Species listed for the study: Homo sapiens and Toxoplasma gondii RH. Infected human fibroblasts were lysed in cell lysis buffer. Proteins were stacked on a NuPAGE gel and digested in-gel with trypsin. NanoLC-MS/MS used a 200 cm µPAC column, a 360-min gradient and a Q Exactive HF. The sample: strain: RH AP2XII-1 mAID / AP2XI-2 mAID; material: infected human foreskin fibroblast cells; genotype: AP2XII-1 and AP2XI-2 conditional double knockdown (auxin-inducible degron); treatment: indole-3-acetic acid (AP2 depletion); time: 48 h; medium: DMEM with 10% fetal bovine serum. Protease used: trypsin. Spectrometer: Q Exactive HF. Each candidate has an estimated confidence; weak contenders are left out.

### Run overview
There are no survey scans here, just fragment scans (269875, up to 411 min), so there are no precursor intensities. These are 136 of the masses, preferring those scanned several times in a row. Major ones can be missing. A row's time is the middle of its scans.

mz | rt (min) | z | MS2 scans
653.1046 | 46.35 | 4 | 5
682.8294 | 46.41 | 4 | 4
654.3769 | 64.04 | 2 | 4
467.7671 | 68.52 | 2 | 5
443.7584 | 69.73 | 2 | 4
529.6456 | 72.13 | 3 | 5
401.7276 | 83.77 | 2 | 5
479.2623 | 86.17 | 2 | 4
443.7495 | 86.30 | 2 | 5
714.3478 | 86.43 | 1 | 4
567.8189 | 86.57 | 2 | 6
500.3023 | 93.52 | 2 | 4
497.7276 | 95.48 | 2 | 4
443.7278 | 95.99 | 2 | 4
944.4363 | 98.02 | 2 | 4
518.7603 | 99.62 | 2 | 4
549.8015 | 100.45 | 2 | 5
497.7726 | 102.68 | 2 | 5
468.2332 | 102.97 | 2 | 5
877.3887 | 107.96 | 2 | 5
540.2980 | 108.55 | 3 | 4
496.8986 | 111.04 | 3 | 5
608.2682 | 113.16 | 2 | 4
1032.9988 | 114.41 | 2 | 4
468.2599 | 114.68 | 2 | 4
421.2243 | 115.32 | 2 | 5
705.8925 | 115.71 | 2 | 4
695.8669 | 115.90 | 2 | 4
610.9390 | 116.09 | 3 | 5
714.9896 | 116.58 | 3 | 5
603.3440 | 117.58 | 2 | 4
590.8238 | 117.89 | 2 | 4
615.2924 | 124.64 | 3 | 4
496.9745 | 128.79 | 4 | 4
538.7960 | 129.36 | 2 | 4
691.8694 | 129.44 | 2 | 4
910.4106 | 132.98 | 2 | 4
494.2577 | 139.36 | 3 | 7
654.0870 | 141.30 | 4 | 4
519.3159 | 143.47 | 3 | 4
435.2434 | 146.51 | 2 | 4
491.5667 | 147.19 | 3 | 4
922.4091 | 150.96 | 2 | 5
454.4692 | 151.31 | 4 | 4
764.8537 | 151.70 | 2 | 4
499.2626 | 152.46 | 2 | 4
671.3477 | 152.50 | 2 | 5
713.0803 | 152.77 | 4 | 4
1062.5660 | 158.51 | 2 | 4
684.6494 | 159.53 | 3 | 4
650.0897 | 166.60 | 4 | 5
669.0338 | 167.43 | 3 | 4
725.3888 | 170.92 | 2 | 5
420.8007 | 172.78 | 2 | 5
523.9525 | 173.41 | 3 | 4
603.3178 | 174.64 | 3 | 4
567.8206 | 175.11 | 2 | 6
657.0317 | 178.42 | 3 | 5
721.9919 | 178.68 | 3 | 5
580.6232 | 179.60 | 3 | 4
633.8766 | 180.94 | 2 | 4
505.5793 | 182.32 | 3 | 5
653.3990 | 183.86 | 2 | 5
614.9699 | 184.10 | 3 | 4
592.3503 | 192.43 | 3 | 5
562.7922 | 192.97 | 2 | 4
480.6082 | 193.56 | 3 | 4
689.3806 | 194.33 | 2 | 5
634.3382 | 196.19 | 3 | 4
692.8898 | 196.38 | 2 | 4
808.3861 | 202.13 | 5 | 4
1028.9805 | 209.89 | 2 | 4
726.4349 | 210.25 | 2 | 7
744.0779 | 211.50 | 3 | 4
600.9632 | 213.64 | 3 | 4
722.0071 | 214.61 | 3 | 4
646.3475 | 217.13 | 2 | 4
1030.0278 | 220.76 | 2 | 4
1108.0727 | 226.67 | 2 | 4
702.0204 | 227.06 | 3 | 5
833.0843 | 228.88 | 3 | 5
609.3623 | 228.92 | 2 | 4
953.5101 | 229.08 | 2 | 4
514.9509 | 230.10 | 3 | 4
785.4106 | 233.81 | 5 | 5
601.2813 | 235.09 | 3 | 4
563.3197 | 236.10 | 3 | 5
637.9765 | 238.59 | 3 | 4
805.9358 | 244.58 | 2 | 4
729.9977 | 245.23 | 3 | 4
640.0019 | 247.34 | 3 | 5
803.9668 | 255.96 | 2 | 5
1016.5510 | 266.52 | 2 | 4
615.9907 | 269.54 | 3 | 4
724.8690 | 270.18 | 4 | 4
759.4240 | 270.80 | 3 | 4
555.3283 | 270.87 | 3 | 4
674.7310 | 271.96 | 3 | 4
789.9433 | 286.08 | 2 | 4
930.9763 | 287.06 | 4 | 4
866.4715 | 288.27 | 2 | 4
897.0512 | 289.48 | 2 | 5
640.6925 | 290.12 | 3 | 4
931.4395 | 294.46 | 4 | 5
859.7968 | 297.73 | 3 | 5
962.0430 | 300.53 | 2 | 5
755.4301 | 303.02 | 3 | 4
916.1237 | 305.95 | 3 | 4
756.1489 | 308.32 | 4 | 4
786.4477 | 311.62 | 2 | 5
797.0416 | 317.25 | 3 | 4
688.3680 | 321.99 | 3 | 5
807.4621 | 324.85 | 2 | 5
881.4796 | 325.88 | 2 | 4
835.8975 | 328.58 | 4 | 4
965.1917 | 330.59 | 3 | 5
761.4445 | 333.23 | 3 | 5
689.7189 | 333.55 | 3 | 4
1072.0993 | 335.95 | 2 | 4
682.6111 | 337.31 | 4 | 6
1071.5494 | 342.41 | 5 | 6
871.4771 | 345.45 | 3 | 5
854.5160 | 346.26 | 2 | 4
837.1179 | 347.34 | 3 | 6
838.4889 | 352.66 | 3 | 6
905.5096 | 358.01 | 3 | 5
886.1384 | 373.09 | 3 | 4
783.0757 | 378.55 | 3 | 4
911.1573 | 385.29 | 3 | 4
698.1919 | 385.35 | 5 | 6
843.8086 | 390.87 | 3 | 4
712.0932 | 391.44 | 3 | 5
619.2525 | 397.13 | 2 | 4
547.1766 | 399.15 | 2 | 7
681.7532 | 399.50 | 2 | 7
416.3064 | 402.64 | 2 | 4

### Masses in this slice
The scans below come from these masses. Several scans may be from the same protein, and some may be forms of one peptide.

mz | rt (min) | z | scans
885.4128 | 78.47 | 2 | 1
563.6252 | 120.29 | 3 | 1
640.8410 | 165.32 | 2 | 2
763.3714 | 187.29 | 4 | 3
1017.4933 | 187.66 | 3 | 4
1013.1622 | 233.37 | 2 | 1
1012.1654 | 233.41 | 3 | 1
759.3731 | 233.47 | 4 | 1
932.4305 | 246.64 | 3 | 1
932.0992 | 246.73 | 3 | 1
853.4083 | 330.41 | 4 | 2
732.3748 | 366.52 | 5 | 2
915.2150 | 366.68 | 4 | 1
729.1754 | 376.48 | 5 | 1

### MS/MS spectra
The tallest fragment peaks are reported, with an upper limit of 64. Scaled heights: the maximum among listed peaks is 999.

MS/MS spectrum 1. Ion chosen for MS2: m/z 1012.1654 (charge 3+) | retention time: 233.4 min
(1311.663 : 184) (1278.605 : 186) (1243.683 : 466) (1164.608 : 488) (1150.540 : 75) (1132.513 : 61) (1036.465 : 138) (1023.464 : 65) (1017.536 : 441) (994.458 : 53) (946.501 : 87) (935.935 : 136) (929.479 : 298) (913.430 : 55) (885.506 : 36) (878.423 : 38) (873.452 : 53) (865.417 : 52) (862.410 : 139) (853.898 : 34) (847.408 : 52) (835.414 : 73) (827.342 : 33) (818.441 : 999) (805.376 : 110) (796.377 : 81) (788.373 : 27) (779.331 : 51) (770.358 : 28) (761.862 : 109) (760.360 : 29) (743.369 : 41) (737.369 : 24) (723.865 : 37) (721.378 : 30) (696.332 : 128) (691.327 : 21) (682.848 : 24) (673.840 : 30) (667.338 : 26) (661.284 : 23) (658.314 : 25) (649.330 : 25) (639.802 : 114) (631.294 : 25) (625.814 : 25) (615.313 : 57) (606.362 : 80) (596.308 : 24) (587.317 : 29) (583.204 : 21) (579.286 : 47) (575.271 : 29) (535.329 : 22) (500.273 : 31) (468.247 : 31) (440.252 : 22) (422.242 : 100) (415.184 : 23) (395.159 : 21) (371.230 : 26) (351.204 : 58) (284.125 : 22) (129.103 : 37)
Assignment: LKEEPVSNHDELMSNFFAQPDALAFGK
Chance of being right: 99%
Fragment assignments: [(818.441, "y8"), (1164.608, "y11"), (1017.536, "y10"), (929.479, "y9-NH3"), (1278.605, "b11"), (1311.663, "y12"), (862.410, "b15²⁺"), (1036.465, "b18-NH3²⁺"), (935.935, "b16²⁺"), (696.332, "b12²⁺"), (639.802, "b11²⁺"), (805.376, "b14²⁺"), (761.862, "b13²⁺"), (422.242, "y4"), (946.501, "y9"), (796.377, "b14-H2O²⁺"), (606.362, "y6"), (1132.513, "b10-NH3"), (351.204, "y3"), (615.313, "internal PDALAF"), (129.103, "y1-H2O"), (853.898, "b15-NH3²⁺"), (500.273, "b4"), (468.247, "internal PDALA"), (721.378, "y7"), (575.271, "b10²⁺"), (371.230, "b3"), (631.294, "b11-NH3²⁺"), (284.125, "internal PDA"), (535.329, "y5")]

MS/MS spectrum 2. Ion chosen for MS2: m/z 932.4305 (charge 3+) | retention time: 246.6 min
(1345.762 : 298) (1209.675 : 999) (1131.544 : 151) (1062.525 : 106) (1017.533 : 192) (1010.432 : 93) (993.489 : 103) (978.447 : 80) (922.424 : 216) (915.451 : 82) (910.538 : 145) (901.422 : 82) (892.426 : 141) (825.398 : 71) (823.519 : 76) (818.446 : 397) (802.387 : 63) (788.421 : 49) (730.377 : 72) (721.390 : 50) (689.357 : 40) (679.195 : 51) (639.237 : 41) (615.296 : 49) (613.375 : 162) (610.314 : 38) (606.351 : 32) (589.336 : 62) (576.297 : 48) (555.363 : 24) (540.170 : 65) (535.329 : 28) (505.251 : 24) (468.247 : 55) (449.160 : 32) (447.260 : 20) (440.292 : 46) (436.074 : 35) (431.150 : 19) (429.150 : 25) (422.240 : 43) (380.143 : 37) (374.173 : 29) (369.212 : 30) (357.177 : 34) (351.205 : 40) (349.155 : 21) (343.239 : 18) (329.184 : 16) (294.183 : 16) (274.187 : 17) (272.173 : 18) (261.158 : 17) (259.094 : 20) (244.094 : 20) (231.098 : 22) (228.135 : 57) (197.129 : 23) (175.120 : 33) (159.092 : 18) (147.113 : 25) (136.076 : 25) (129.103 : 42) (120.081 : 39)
Assignment: EEPVSNHDELMSN[+0.9840]FFAQPDALAFGK as its M+1 isotope
Chance of being right: 45%
Lower-ranked matches: EEPVSN[+0.9840]HDELMSNFFAQPDALAFGK as its M+1 isotope 35%; EEPVSNHDELMSNFFAQPDALAFGK as its M+2 isotope 5%
Either deamidation, or the instrument picked a heavier isotope.
Fragment assignments under the best match: [(818.446, "y8"), (1017.533, "y10"), (589.336, "y6-NH3"), (721.390, "y7"), (422.240, "y4"), (129.103, "y1-H2O"), (351.205, "y3"), (120.081, "imm F"), (606.351, "y6"), (535.329, "y5"), (147.113, "y1"), (231.098, "a2"), (259.094, "b2")]

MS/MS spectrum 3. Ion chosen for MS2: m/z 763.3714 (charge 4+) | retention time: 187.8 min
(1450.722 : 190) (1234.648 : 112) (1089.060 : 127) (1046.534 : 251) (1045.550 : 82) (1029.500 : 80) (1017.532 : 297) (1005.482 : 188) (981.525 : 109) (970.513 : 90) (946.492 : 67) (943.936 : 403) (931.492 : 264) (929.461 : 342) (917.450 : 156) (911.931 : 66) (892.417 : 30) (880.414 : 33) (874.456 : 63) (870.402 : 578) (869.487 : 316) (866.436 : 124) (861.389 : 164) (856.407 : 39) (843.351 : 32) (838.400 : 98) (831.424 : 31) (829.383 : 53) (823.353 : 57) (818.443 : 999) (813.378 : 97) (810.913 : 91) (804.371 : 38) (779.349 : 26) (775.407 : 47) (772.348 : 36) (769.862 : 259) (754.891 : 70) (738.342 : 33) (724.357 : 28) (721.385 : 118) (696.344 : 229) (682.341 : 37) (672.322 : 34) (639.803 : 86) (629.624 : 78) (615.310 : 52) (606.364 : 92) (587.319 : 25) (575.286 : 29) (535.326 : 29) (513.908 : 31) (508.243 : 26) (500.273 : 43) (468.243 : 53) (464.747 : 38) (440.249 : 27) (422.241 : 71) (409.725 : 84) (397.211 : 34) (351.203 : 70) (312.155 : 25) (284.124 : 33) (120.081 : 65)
Relative to scan 1, this peptide measures about 15.98 Da heavier. Recurring here: that scan's b12²⁺, y3, y4, y5, y6, y7, y8 and y10. Moved by the same mass, divided by the ion's charge: scan 1's b13²⁺ to 769.862, b14²⁺ to 813.378, b15²⁺ to 870.402, b16²⁺ to 943.936.
Assignment: LKEEPVSNHDELM[+15.9949]SNFFAQPDALAFGK
Chance of being right: 99%
Fragment assignments: [(818.443, "y8"), (870.402, "b15²⁺"), (943.936, "b16²⁺"), (1017.532, "y10"), (769.862, "b13²⁺"), (696.344, "b12²⁺"), (861.389, "b15-H2O²⁺"), (721.385, "y7"), (813.378, "b14²⁺"), (606.364, "y6"), (639.803, "b11²⁺"), (409.725, "y8²⁺"), (629.624, "b16³⁺"), (422.241, "y4"), (351.203, "y3"), (120.081, "imm F"), (468.243, "internal PDALA"), (500.273, "b4"), (804.371, "b14-H2O²⁺"), (464.747, "y9-H2O²⁺"), (397.211, "internal PDAL"), (284.124, "internal PDA"), (575.286, "b10²⁺"), (535.326, "y5")]

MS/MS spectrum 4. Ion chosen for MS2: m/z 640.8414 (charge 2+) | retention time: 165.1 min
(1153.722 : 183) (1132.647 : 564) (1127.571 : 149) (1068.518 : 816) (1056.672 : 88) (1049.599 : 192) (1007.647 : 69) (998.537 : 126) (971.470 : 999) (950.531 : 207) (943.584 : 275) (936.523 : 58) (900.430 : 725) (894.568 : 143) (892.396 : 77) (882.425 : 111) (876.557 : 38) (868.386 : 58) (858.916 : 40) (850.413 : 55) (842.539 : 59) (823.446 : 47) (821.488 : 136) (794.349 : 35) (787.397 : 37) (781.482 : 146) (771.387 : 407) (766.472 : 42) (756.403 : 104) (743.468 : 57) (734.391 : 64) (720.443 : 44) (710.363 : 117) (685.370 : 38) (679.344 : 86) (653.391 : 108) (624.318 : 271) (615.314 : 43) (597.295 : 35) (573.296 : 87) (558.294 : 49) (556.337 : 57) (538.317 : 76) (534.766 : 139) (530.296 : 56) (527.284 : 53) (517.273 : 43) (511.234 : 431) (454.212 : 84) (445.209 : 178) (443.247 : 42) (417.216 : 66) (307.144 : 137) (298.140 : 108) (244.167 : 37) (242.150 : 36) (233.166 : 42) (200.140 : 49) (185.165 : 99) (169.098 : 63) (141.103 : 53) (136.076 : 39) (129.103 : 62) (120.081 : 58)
Assignment: VIPAEFIGFC[+57.0215]K
Chance of being right: 99%
Fragment assignments: [(971.470, "y8"), (1068.518, "y9"), (900.430, "y7"), (511.234, "y4"), (771.387, "y6"), (624.318, "y5"), (445.209, "internal PAEF"), (534.766, "y9²⁺"), (307.144, "y2"), (882.425, "y7-H2O"), (298.140, "internal PAE"), (185.165, "a2"), (454.212, "y3"), (169.098, "internal PA"), (129.103, "y1-H2O"), (120.081, "imm F"), (141.103, "internal PA-CO"), (558.294, "internal PAEFI"), (615.314, "internal PAEFIG")]
Further peaks fit a co-eluting peptide: NLAYDTLPVLIHGNGPTK (3+, m/z 641.68): y7 710.363, y8 823.446, y9 936.523, y11 1132.647

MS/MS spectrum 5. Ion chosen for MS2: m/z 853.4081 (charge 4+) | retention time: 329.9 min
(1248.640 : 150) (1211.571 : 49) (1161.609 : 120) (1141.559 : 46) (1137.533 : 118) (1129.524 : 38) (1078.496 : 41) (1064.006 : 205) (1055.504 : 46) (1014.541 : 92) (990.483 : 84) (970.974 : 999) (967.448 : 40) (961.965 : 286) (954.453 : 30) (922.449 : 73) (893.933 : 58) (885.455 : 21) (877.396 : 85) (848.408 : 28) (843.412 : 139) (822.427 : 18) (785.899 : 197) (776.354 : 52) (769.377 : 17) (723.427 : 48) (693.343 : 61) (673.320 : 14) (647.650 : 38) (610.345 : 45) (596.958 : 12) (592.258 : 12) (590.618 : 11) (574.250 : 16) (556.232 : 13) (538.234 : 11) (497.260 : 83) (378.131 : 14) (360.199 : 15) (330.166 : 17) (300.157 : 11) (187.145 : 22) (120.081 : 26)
Assignment: TLDFDVGEIFFGEPGTN[+0.9840]GQHSFYQLIHQGR
Chance of being right: 99%
Fragment assignments: [(970.974, "y17²⁺"), (961.965, "y17-H2O²⁺"), (1064.006, "y19²⁺"), (785.899, "y13²⁺"), (1248.640, "y10"), (843.412, "y14²⁺"), (1161.609, "y9"), (1137.533, "b10"), (1014.541, "y8"), (877.396, "b8"), (990.483, "b9"), (497.260, "y4"), (922.449, "y16²⁺"), (893.933, "y15²⁺"), (723.427, "y6"), (1055.504, "y19-NH3²⁺"), (610.345, "y5"), (647.650, "y17³⁺"), (120.081, "imm F"), (187.145, "a2"), (330.166, "b3"), (574.250, "b5-H2O"), (360.199, "y3"), (673.320, "b6-H2O"), (378.131, "internal DFD"), (592.258, "b5"), (300.157, "internal GEI")]

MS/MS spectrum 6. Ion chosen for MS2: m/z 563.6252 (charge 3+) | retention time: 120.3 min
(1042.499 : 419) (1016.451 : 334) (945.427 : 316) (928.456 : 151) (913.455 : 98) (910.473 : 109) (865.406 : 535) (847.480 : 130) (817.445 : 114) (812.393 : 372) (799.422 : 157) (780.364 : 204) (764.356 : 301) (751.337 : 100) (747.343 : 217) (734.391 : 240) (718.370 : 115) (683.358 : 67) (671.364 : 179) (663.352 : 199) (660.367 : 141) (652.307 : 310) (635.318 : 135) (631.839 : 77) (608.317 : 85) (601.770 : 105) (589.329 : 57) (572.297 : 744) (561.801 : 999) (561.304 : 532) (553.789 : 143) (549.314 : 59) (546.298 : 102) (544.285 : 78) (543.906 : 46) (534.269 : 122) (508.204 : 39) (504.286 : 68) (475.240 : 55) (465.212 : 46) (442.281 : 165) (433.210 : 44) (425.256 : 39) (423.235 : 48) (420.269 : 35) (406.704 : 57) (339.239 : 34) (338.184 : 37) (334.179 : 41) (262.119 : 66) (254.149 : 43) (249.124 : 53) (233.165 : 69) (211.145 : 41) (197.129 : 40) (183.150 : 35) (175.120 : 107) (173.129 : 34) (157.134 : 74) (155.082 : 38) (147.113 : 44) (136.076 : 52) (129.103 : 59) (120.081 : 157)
Assignment: FNLTGLNEQVPHYR as its M+1 isotope
Chance of being right: 90%
Lower-ranked matches: LRHFEELETIMDR 5%
More than one peptide fits the precursor and some of the fragments.
Fragment assignments under the best match: [(572.297, "y4"), (1042.499, "y8"), (671.364, "y5"), (120.081, "imm F"), (799.422, "y6"), (928.456, "y7"), (175.120, "y1"), (262.119, "b2"), (475.240, "y3"), (136.076, "imm Y"), (338.184, "y2")]

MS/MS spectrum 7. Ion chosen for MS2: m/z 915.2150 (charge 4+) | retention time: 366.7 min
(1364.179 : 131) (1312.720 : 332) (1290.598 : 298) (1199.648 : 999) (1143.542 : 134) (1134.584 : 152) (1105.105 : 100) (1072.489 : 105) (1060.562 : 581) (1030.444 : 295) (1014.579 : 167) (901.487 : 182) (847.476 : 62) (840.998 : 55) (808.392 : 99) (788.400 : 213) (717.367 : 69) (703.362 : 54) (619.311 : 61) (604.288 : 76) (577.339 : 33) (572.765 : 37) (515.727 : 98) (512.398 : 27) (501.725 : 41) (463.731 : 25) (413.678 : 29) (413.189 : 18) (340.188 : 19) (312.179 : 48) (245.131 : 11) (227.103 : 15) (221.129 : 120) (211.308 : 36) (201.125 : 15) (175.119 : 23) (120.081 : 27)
Assignment: TFPGDRPSC[+57.0215]M[+15.9949]LLFPEISPFHIGQLLALYEHR
Chance of being right: 90%
Fragment assignments: [(1199.648, "y10"), (1060.562, "y18²⁺"), (1312.720, "y11"), (788.400, "y6"), (901.487, "y7"), (1014.579, "y8"), (221.129, "a2"), (604.288, "y4"), (717.367, "y5"), (847.476, "y14²⁺"), (312.179, "y2"), (120.081, "imm F"), (175.119, "y1"), (340.188, "internal PEI"), (227.103, "internal PE"), (201.125, "internal IS")]

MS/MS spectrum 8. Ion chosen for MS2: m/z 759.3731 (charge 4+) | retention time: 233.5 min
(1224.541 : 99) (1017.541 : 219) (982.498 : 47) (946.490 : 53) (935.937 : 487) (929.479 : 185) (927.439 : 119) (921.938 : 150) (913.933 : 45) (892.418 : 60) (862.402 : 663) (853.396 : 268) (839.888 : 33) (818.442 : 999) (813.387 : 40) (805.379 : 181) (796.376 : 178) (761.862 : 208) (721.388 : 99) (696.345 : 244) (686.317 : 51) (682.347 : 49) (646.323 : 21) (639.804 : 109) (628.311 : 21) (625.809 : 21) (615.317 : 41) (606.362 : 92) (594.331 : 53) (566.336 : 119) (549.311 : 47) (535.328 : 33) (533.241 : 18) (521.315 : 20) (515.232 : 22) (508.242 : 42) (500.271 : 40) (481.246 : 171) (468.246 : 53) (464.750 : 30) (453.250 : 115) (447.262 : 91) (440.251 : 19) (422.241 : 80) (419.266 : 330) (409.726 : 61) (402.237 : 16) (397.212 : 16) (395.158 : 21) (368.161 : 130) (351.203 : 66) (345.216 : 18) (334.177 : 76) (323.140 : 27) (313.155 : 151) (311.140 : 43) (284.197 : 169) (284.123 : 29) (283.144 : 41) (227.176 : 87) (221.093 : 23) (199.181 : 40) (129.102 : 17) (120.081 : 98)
The same neutral mass as scan 1, in a different charge state and at about the same time. The peaks in common include that scan's b16²⁺, y3, y4, y5, y6, y7, y8 and y10.
Assignment: LKEEPVSNHDELMSNFFAQPDALAFGK
Chance of being right: 99%
Fragment assignments: [(818.442, "y8"), (862.402, "b15²⁺"), (935.937, "b16²⁺"), (853.396, "b15-H2O²⁺"), (696.345, "b12²⁺"), (1017.541, "y10"), (761.862, "b13²⁺"), (929.479, "y9-NH3"), (805.379, "b14²⁺"), (796.376, "b14-H2O²⁺"), (639.804, "b11²⁺"), (721.388, "y7"), (120.081, "imm F"), (606.362, "y6"), (422.241, "y4"), (334.177, "y3-NH3"), (351.203, "y3"), (409.726, "y8²⁺"), (468.246, "internal PDALA"), (508.242, "b13³⁺"), (615.317, "internal PDALAF"), (500.271, "b4"), (813.387, "y22³⁺"), (535.328, "y5"), (464.750, "y9-H2O²⁺"), (284.123, "internal PDA"), (129.102, "y1-H2O"), (397.212, "internal PDAL")]

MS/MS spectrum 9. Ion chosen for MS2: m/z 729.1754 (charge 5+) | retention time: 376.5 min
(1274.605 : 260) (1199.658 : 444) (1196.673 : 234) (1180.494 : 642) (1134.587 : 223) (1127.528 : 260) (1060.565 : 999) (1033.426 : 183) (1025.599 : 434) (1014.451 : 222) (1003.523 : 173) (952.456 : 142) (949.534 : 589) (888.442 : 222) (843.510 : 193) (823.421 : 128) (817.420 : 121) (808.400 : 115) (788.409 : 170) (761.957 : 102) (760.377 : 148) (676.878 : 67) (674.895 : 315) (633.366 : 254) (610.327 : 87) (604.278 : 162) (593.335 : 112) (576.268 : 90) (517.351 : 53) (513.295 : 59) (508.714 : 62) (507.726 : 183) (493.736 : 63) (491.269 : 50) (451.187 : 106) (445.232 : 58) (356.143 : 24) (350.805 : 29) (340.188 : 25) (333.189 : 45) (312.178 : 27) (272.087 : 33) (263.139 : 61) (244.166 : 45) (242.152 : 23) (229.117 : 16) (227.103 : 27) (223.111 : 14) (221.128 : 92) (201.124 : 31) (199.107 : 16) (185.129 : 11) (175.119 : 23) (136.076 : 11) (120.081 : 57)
Compared with scan 7, this peptide measures about 15.99 Da lighter. Recurring here: scan 7's y1, y2, y4, y6, y10 and y18²⁺.
Assignment: TFPGDRPSC[+57.0215]MLLFPEISPFHIGQLLALYEHR
Chance of being right: 60%
Fragment assignments: [(1060.565, "y18²⁺"), (1199.658, "y10"), (1003.523, "y17-NH3²⁺"), (788.409, "y6"), (604.278, "y4"), (221.128, "a2"), (120.081, "imm F"), (312.178, "y2"), (340.188, "internal PEI"), (175.119, "y1"), (136.076, "imm Y")]

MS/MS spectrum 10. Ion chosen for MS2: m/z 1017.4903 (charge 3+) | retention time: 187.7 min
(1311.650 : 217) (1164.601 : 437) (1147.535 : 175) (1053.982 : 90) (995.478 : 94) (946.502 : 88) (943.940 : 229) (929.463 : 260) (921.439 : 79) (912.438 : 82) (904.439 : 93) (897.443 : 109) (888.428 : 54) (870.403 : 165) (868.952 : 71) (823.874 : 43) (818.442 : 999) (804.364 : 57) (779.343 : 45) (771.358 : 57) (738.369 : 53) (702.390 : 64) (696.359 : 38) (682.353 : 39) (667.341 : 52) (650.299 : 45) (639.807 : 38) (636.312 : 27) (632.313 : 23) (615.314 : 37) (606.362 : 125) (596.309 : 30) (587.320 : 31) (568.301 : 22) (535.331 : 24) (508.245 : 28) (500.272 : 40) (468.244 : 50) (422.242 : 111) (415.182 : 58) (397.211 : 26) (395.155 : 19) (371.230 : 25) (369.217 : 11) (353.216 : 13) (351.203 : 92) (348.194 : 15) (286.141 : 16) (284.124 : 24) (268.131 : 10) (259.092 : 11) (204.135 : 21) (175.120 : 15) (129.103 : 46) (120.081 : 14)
Same neutral mass as scan 3, at another charge and at about the same time. The peaks in common include that scan's b11²⁺, b15²⁺, b16²⁺, y3, y4, y5, y6 and y8.
Assignment: LKEEPVSNHDELM[+15.9949]SNFFAQPDALAFGK
Chance of being right: 90%
Fragment assignments: [(818.442, "y8"), (1164.601, "y11"), (929.463, "y9-NH3"), (943.940, "b16²⁺"), (870.403, "b15²⁺"), (606.362, "y6"), (422.242, "y4"), (351.203, "y3"), (946.502, "y9"), (804.364, "b14-H2O²⁺"), (468.244, "internal PDALA"), (129.103, "y1-H2O"), (500.272, "b4"), (639.807, "b11²⁺"), (615.314, "internal PDALAF"), (397.211, "internal PDAL"), (371.230, "b3"), (284.124, "internal PDA"), (535.331, "y5"), (204.135, "y2"), (120.081, "imm F"), (353.216, "b3-H2O"), (259.092, "internal EE")]

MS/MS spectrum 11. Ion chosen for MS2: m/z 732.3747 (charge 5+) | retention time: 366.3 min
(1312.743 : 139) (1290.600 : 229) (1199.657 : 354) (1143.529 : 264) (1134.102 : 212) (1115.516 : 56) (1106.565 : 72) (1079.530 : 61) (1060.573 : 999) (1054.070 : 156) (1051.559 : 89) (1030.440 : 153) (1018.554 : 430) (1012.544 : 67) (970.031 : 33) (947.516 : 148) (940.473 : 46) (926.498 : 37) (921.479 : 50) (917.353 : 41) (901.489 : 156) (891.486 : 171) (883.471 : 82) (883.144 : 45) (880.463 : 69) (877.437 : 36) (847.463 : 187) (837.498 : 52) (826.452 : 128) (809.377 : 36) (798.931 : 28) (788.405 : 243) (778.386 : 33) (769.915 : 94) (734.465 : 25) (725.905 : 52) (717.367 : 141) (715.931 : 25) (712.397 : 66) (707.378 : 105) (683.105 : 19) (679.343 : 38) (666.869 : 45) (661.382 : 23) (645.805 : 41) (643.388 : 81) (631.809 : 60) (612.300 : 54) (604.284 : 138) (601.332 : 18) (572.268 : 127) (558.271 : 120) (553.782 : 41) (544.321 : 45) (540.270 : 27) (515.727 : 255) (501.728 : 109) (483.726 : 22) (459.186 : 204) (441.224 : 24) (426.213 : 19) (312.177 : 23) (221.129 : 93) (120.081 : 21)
Same neutral mass as scan 7, in a different charge state and at about the same time. Recurring here: scan 7's y4, y5, y6, y7, y10, y11, y14²⁺ and y18²⁺.
Assignment: TFPGDRPSC[+57.0215]M[+15.9949]LLFPEISPFHIGQLLALYEHR
Chance of being right: 90%
Fragment assignments: [(1060.573, "y18²⁺"), (1199.657, "y10"), (788.405, "y6"), (1134.102, "y19²⁺"), (847.463, "y14²⁺"), (901.489, "y7"), (947.516, "y16²⁺"), (717.367, "y5"), (1312.743, "y11"), (604.284, "y4"), (707.378, "y18³⁺"), (221.129, "a2"), (1051.559, "y18-H2O²⁺"), (883.471, "y7-H2O"), (809.377, "b14-H2O²⁺"), (798.931, "y13²⁺"), (441.224, "y3"), (312.177, "y2"), (120.081, "imm F")]

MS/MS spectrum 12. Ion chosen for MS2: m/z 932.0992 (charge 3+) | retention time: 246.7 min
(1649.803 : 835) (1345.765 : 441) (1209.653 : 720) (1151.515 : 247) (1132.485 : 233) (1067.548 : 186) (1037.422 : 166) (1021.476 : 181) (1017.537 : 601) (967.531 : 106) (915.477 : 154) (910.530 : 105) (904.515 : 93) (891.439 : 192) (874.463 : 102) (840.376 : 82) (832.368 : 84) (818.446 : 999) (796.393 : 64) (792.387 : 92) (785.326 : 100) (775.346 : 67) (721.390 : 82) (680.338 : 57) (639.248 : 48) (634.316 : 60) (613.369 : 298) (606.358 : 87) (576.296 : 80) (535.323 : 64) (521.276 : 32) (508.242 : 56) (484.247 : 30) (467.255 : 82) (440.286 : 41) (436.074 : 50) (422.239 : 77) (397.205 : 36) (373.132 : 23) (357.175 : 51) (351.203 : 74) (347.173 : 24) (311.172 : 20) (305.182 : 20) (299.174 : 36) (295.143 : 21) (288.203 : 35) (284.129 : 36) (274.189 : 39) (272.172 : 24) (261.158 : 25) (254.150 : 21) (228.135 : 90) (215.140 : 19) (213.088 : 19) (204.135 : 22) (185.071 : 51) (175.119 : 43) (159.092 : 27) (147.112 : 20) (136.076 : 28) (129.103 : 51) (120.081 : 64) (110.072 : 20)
Assignment: EEPVSNHDELMSNFFAQPDALAFGK as its M+1 isotope
Chance of being right: 50%
Lower-ranked matches: EEPVSNHDELMSN[+0.9840]FFAQPDALAFGK 35%
Either deamidation, or the instrument picked a heavier isotope.
Fragment assignments under the best match: [(818.446, "y8"), (1017.537, "y10"), (1132.485, "b10-H2O"), (1037.422, "b9"), (606.358, "y6"), (721.390, "y7"), (422.239, "y4"), (351.203, "y3"), (775.346, "b7-H2O"), (120.081, "imm F"), (535.323, "y5"), (129.103, "y1-H2O"), (347.173, "internal FAQ"), (204.135, "y2"), (110.072, "imm H"), (147.112, "y1")]

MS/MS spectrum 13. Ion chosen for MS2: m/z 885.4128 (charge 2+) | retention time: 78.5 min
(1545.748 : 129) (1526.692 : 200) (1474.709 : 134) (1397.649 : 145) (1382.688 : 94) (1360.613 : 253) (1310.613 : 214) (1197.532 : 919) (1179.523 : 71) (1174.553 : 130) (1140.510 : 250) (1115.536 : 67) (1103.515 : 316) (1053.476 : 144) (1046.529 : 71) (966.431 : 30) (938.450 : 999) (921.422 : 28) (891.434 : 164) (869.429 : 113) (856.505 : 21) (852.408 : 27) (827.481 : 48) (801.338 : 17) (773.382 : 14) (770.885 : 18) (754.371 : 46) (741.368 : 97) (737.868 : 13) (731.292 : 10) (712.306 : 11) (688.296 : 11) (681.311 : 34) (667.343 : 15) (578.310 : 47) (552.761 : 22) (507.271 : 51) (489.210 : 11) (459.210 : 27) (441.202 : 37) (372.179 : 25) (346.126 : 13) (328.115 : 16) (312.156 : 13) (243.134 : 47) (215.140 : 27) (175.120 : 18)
Assignment: ELTDTC[+57.0215]KERESDTGK as its M+1 isotope
Chance of being right: 40%
Fragment assignments: [(1310.613, "y11"), (1526.692, "y13"), (1115.536, "b9-H2O"), (243.134, "b2"), (441.202, "b4-H2O"), (921.422, "y8"), (215.140, "a2"), (459.210, "b4"), (489.210, "b8²⁺")]

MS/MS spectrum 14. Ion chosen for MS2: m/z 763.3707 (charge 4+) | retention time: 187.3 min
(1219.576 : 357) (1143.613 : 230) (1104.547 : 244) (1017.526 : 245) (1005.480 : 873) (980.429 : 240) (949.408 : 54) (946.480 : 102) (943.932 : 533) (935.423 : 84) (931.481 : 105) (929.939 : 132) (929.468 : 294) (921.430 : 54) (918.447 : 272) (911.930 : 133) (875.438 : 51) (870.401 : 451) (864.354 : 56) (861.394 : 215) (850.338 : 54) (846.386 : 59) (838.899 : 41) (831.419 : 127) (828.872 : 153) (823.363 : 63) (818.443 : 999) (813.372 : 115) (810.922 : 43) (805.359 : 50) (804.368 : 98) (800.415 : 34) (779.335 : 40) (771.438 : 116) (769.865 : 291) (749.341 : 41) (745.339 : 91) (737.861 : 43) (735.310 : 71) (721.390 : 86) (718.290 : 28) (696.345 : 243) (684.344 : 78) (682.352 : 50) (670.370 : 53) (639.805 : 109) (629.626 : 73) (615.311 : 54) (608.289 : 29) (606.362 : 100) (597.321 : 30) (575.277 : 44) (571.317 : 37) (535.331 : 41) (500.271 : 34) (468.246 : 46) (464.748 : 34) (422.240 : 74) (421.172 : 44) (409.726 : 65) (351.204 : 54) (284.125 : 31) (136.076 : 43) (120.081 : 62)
The same precursor as scan 3. Shared peaks include that scan's y3, y4, y5, y6, y7, y8, y8²⁺ and y10.
Assignment: LKEEPVSNHDELM[+15.9949]SNFFAQPDALAFGK
Chance of being right: 99%
Fragment assignments: [(818.443, "y8"), (943.932, "b16²⁺"), (870.401, "b15²⁺"), (929.468, "y9-NH3"), (769.865, "b13²⁺"), (1017.526, "y10"), (696.345, "b12²⁺"), (861.394, "b15-H2O²⁺"), (813.372, "b14²⁺"), (639.805, "b11²⁺"), (606.362, "y6"), (804.368, "b14-H2O²⁺"), (721.390, "y7"), (935.423, "b16-NH3²⁺"), (422.240, "y4"), (629.626, "b16³⁺"), (409.726, "y8²⁺"), (120.081, "imm F"), (351.204, "y3"), (615.311, "internal PDALAF"), (468.246, "internal PDALA"), (575.277, "b10²⁺"), (535.331, "y5"), (500.271, "b4"), (464.748, "y9-H2O²⁺"), (284.125, "internal PDA"), (597.321, "b5")]

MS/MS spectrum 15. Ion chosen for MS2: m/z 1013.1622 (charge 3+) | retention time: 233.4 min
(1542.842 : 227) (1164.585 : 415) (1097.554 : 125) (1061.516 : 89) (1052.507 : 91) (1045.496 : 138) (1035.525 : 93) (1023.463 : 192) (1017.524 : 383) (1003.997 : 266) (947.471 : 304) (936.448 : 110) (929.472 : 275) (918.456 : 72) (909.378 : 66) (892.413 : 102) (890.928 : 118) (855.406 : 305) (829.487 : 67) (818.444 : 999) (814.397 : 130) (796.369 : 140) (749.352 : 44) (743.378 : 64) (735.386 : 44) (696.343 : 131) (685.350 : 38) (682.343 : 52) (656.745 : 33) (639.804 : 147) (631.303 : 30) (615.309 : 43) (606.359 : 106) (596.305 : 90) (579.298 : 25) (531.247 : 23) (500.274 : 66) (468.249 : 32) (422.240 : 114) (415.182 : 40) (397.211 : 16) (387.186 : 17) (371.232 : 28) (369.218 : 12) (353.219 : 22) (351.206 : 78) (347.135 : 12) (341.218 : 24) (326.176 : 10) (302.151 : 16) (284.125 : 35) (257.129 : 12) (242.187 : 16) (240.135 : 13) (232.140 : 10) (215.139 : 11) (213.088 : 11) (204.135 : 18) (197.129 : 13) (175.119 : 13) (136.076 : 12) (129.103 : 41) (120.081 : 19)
Assignment: LKEEPVSNHDELMSN[+0.9840]FFAQPDALAFGK as its M+2 isotope
Chance of being right: 45%
Lower-ranked matches: LKEEPVSNHDELMSNFFAQPDALAFGK as its M+3 isotope 45%
Either deamidation, or the instrument picked a heavier isotope.
Fragment assignments under the best match: [(818.444, "y8"), (1164.585, "y11"), (1017.524, "y10"), (929.472, "y9-NH3"), (639.804, "b11²⁺"), (796.369, "b14-H2O²⁺"), (1045.496, "b18²⁺"), (696.343, "b12²⁺"), (422.240, "y4"), (606.359, "y6"), (351.206, "y3"), (500.274, "b4"), (129.103, "y1-H2O"), (284.125, "internal PDA"), (468.249, "internal PDALA"), (371.232, "b3"), (353.219, "b3-H2O"), (120.081, "imm F"), (204.135, "y2"), (387.186, "internal KEE"), (242.187, "b2"), (397.211, "internal PDAL"), (197.129, "internal PV"), (213.088, "internal PD")]

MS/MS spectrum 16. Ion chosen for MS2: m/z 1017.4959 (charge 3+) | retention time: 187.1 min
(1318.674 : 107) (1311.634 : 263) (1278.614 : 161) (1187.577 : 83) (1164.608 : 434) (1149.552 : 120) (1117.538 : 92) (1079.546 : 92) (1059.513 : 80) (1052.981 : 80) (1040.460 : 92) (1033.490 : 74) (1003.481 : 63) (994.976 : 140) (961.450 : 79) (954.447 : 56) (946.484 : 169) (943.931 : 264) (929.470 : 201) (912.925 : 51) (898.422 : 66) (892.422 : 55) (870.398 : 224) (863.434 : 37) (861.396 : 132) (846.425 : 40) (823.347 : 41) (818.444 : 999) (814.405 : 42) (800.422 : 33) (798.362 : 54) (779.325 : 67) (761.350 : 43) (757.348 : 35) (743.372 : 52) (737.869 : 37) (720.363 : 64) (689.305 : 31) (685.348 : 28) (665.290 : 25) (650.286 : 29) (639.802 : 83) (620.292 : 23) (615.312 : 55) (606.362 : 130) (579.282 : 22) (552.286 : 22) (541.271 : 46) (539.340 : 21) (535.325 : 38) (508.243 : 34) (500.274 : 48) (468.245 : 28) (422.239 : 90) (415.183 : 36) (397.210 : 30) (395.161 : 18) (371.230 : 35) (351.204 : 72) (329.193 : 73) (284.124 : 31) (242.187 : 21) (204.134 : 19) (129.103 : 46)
Same neutral mass as scan 3, at another charge. The peaks in common include that scan's b11²⁺, b15²⁺, b16²⁺, y3, y4, y5, y6 and y8.
Assignment: LKEEPVSNHDELM[+15.9949]SNFFAQPDALAFGK
Chance of being right: 99%
Fragment assignments: [(818.444, "y8"), (1164.608, "y11"), (943.931, "b16²⁺"), (870.398, "b15²⁺"), (929.470, "y9-NH3"), (946.484, "y9"), (1278.614, "b11"), (861.396, "b15-H2O²⁺"), (606.362, "y6"), (1149.552, "b10"), (422.239, "y4"), (639.802, "b11²⁺"), (1052.981, "b18²⁺"), (351.204, "y3"), (615.312, "internal PDALAF"), (500.274, "b4"), (129.103, "y1-H2O"), (761.350, "b13-NH3²⁺"), (535.325, "y5"), (371.230, "b3"), (800.422, "y8-H2O"), (284.124, "internal PDA"), (397.210, "internal PDAL"), (650.286, "internal PVSNHD"), (468.245, "internal PDALA"), (242.187, "b2"), (204.134, "y2")]

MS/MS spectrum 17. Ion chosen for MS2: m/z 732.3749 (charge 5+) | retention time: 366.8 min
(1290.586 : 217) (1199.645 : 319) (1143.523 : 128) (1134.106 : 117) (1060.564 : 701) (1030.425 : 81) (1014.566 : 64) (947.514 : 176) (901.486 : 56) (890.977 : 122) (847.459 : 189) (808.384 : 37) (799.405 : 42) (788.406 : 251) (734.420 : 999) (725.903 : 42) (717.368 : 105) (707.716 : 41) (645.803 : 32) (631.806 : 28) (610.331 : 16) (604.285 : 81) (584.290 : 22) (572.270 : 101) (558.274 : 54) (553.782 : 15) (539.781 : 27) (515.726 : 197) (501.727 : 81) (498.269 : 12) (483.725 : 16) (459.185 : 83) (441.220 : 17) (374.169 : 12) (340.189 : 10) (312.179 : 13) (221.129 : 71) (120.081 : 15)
Same precursor as scan 11. Shared peaks include scan 11's y5, y6, y7, y10, y14²⁺, y16²⁺, y18²⁺ and y19²⁺.
Assignment: TFPGDRPSC[+57.0215]M[+15.9949]LLFPEISPFHIGQLLALYEHR
Chance of being right: 90%
Fragment assignments: [(1060.564, "y18²⁺"), (1199.645, "y10"), (788.406, "y6"), (847.459, "y14²⁺"), (947.514, "y16²⁺"), (890.977, "y15²⁺"), (1134.106, "y19²⁺"), (717.368, "y5"), (604.285, "y4"), (221.129, "a2"), (1014.566, "y8"), (901.486, "y7"), (441.220, "y3"), (120.081, "imm F"), (312.179, "y2"), (374.169, "internal FPE"), (340.189, "internal PEI")]

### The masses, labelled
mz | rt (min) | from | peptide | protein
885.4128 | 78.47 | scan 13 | ELTDTC[+57.0215]KERESDTGK as its M+1 isotope (only a guess) | SMARCC1, if the peptide is right
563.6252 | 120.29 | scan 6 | FNLTGLNEQVPHYR as its M+1 isotope | CSNK2B
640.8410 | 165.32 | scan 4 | VIPAEFIGFC[+57.0215]K | Glucose-6-phosphate isomerase (A0A7J6KBG1)
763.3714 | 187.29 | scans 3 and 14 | LKEEPVSNHDELM[+15.9949]SNFFAQPDALAFGK | Glucose-6-phosphate isomerase (A0A7J6KBG1)
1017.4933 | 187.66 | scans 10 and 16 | LKEEPVSNHDELM[+15.9949]SNFFAQPDALAFGK | Glucose-6-phosphate isomerase (A0A7J6KBG1)
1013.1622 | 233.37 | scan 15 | LKEEPVSNHDELMSN[+0.9840]FFAQPDALAFGK as its M+2 isotope (uncertain) | Glucose-6-phosphate isomerase (A0A7J6KBG1)
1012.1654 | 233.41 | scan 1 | LKEEPVSNHDELMSNFFAQPDALAFGK | Glucose-6-phosphate isomerase (A0A7J6KBG1)
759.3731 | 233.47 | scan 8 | LKEEPVSNHDELMSNFFAQPDALAFGK | Glucose-6-phosphate isomerase (A0A7J6KBG1)
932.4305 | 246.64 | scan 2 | EEPVSNHDELMSN[+0.9840]FFAQPDALAFGK as its M+1 isotope (uncertain) | Glucose-6-phosphate isomerase (A0A7J6KBG1)
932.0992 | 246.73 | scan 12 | EEPVSNHDELMSNFFAQPDALAFGK as its M+1 isotope (uncertain) | Glucose-6-phosphate isomerase (A0A7J6KBG1)
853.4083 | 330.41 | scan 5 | TLDFDVGEIFFGEPGTN[+0.9840]GQHSFYQLIHQGR | Glucose-6-phosphate isomerase (A0A7J6KBG1)
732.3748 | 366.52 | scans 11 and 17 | TFPGDRPSC[+57.0215]M[+15.9949]LLFPEISPFHIGQLLALYEHR | Glucose-6-phosphate isomerase (A0A7J6KBG1)
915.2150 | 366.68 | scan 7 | TFPGDRPSC[+57.0215]M[+15.9949]LLFPEISPFHIGQLLALYEHR | Glucose-6-phosphate isomerase (A0A7J6KBG1)
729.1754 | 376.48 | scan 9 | TFPGDRPSC[+57.0215]MLLFPEISPFHIGQLLALYEHR (uncertain) | Glucose-6-phosphate isomerase (A0A7J6KBG1), if the peptide is right

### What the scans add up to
- Scans 1, 2, 3, 4, 5, 7, 8, 10, 11, 12, 14, 15, 16 and 17: 5 peptides of Glucose-6-phosphate isomerase (TGRH88_027150, A0A7J6KBG1, Toxoplasma gondii). These scans cover residues 473-513, 520-546 and 565-595 of its 661 residues. Scan 9 may belong here too.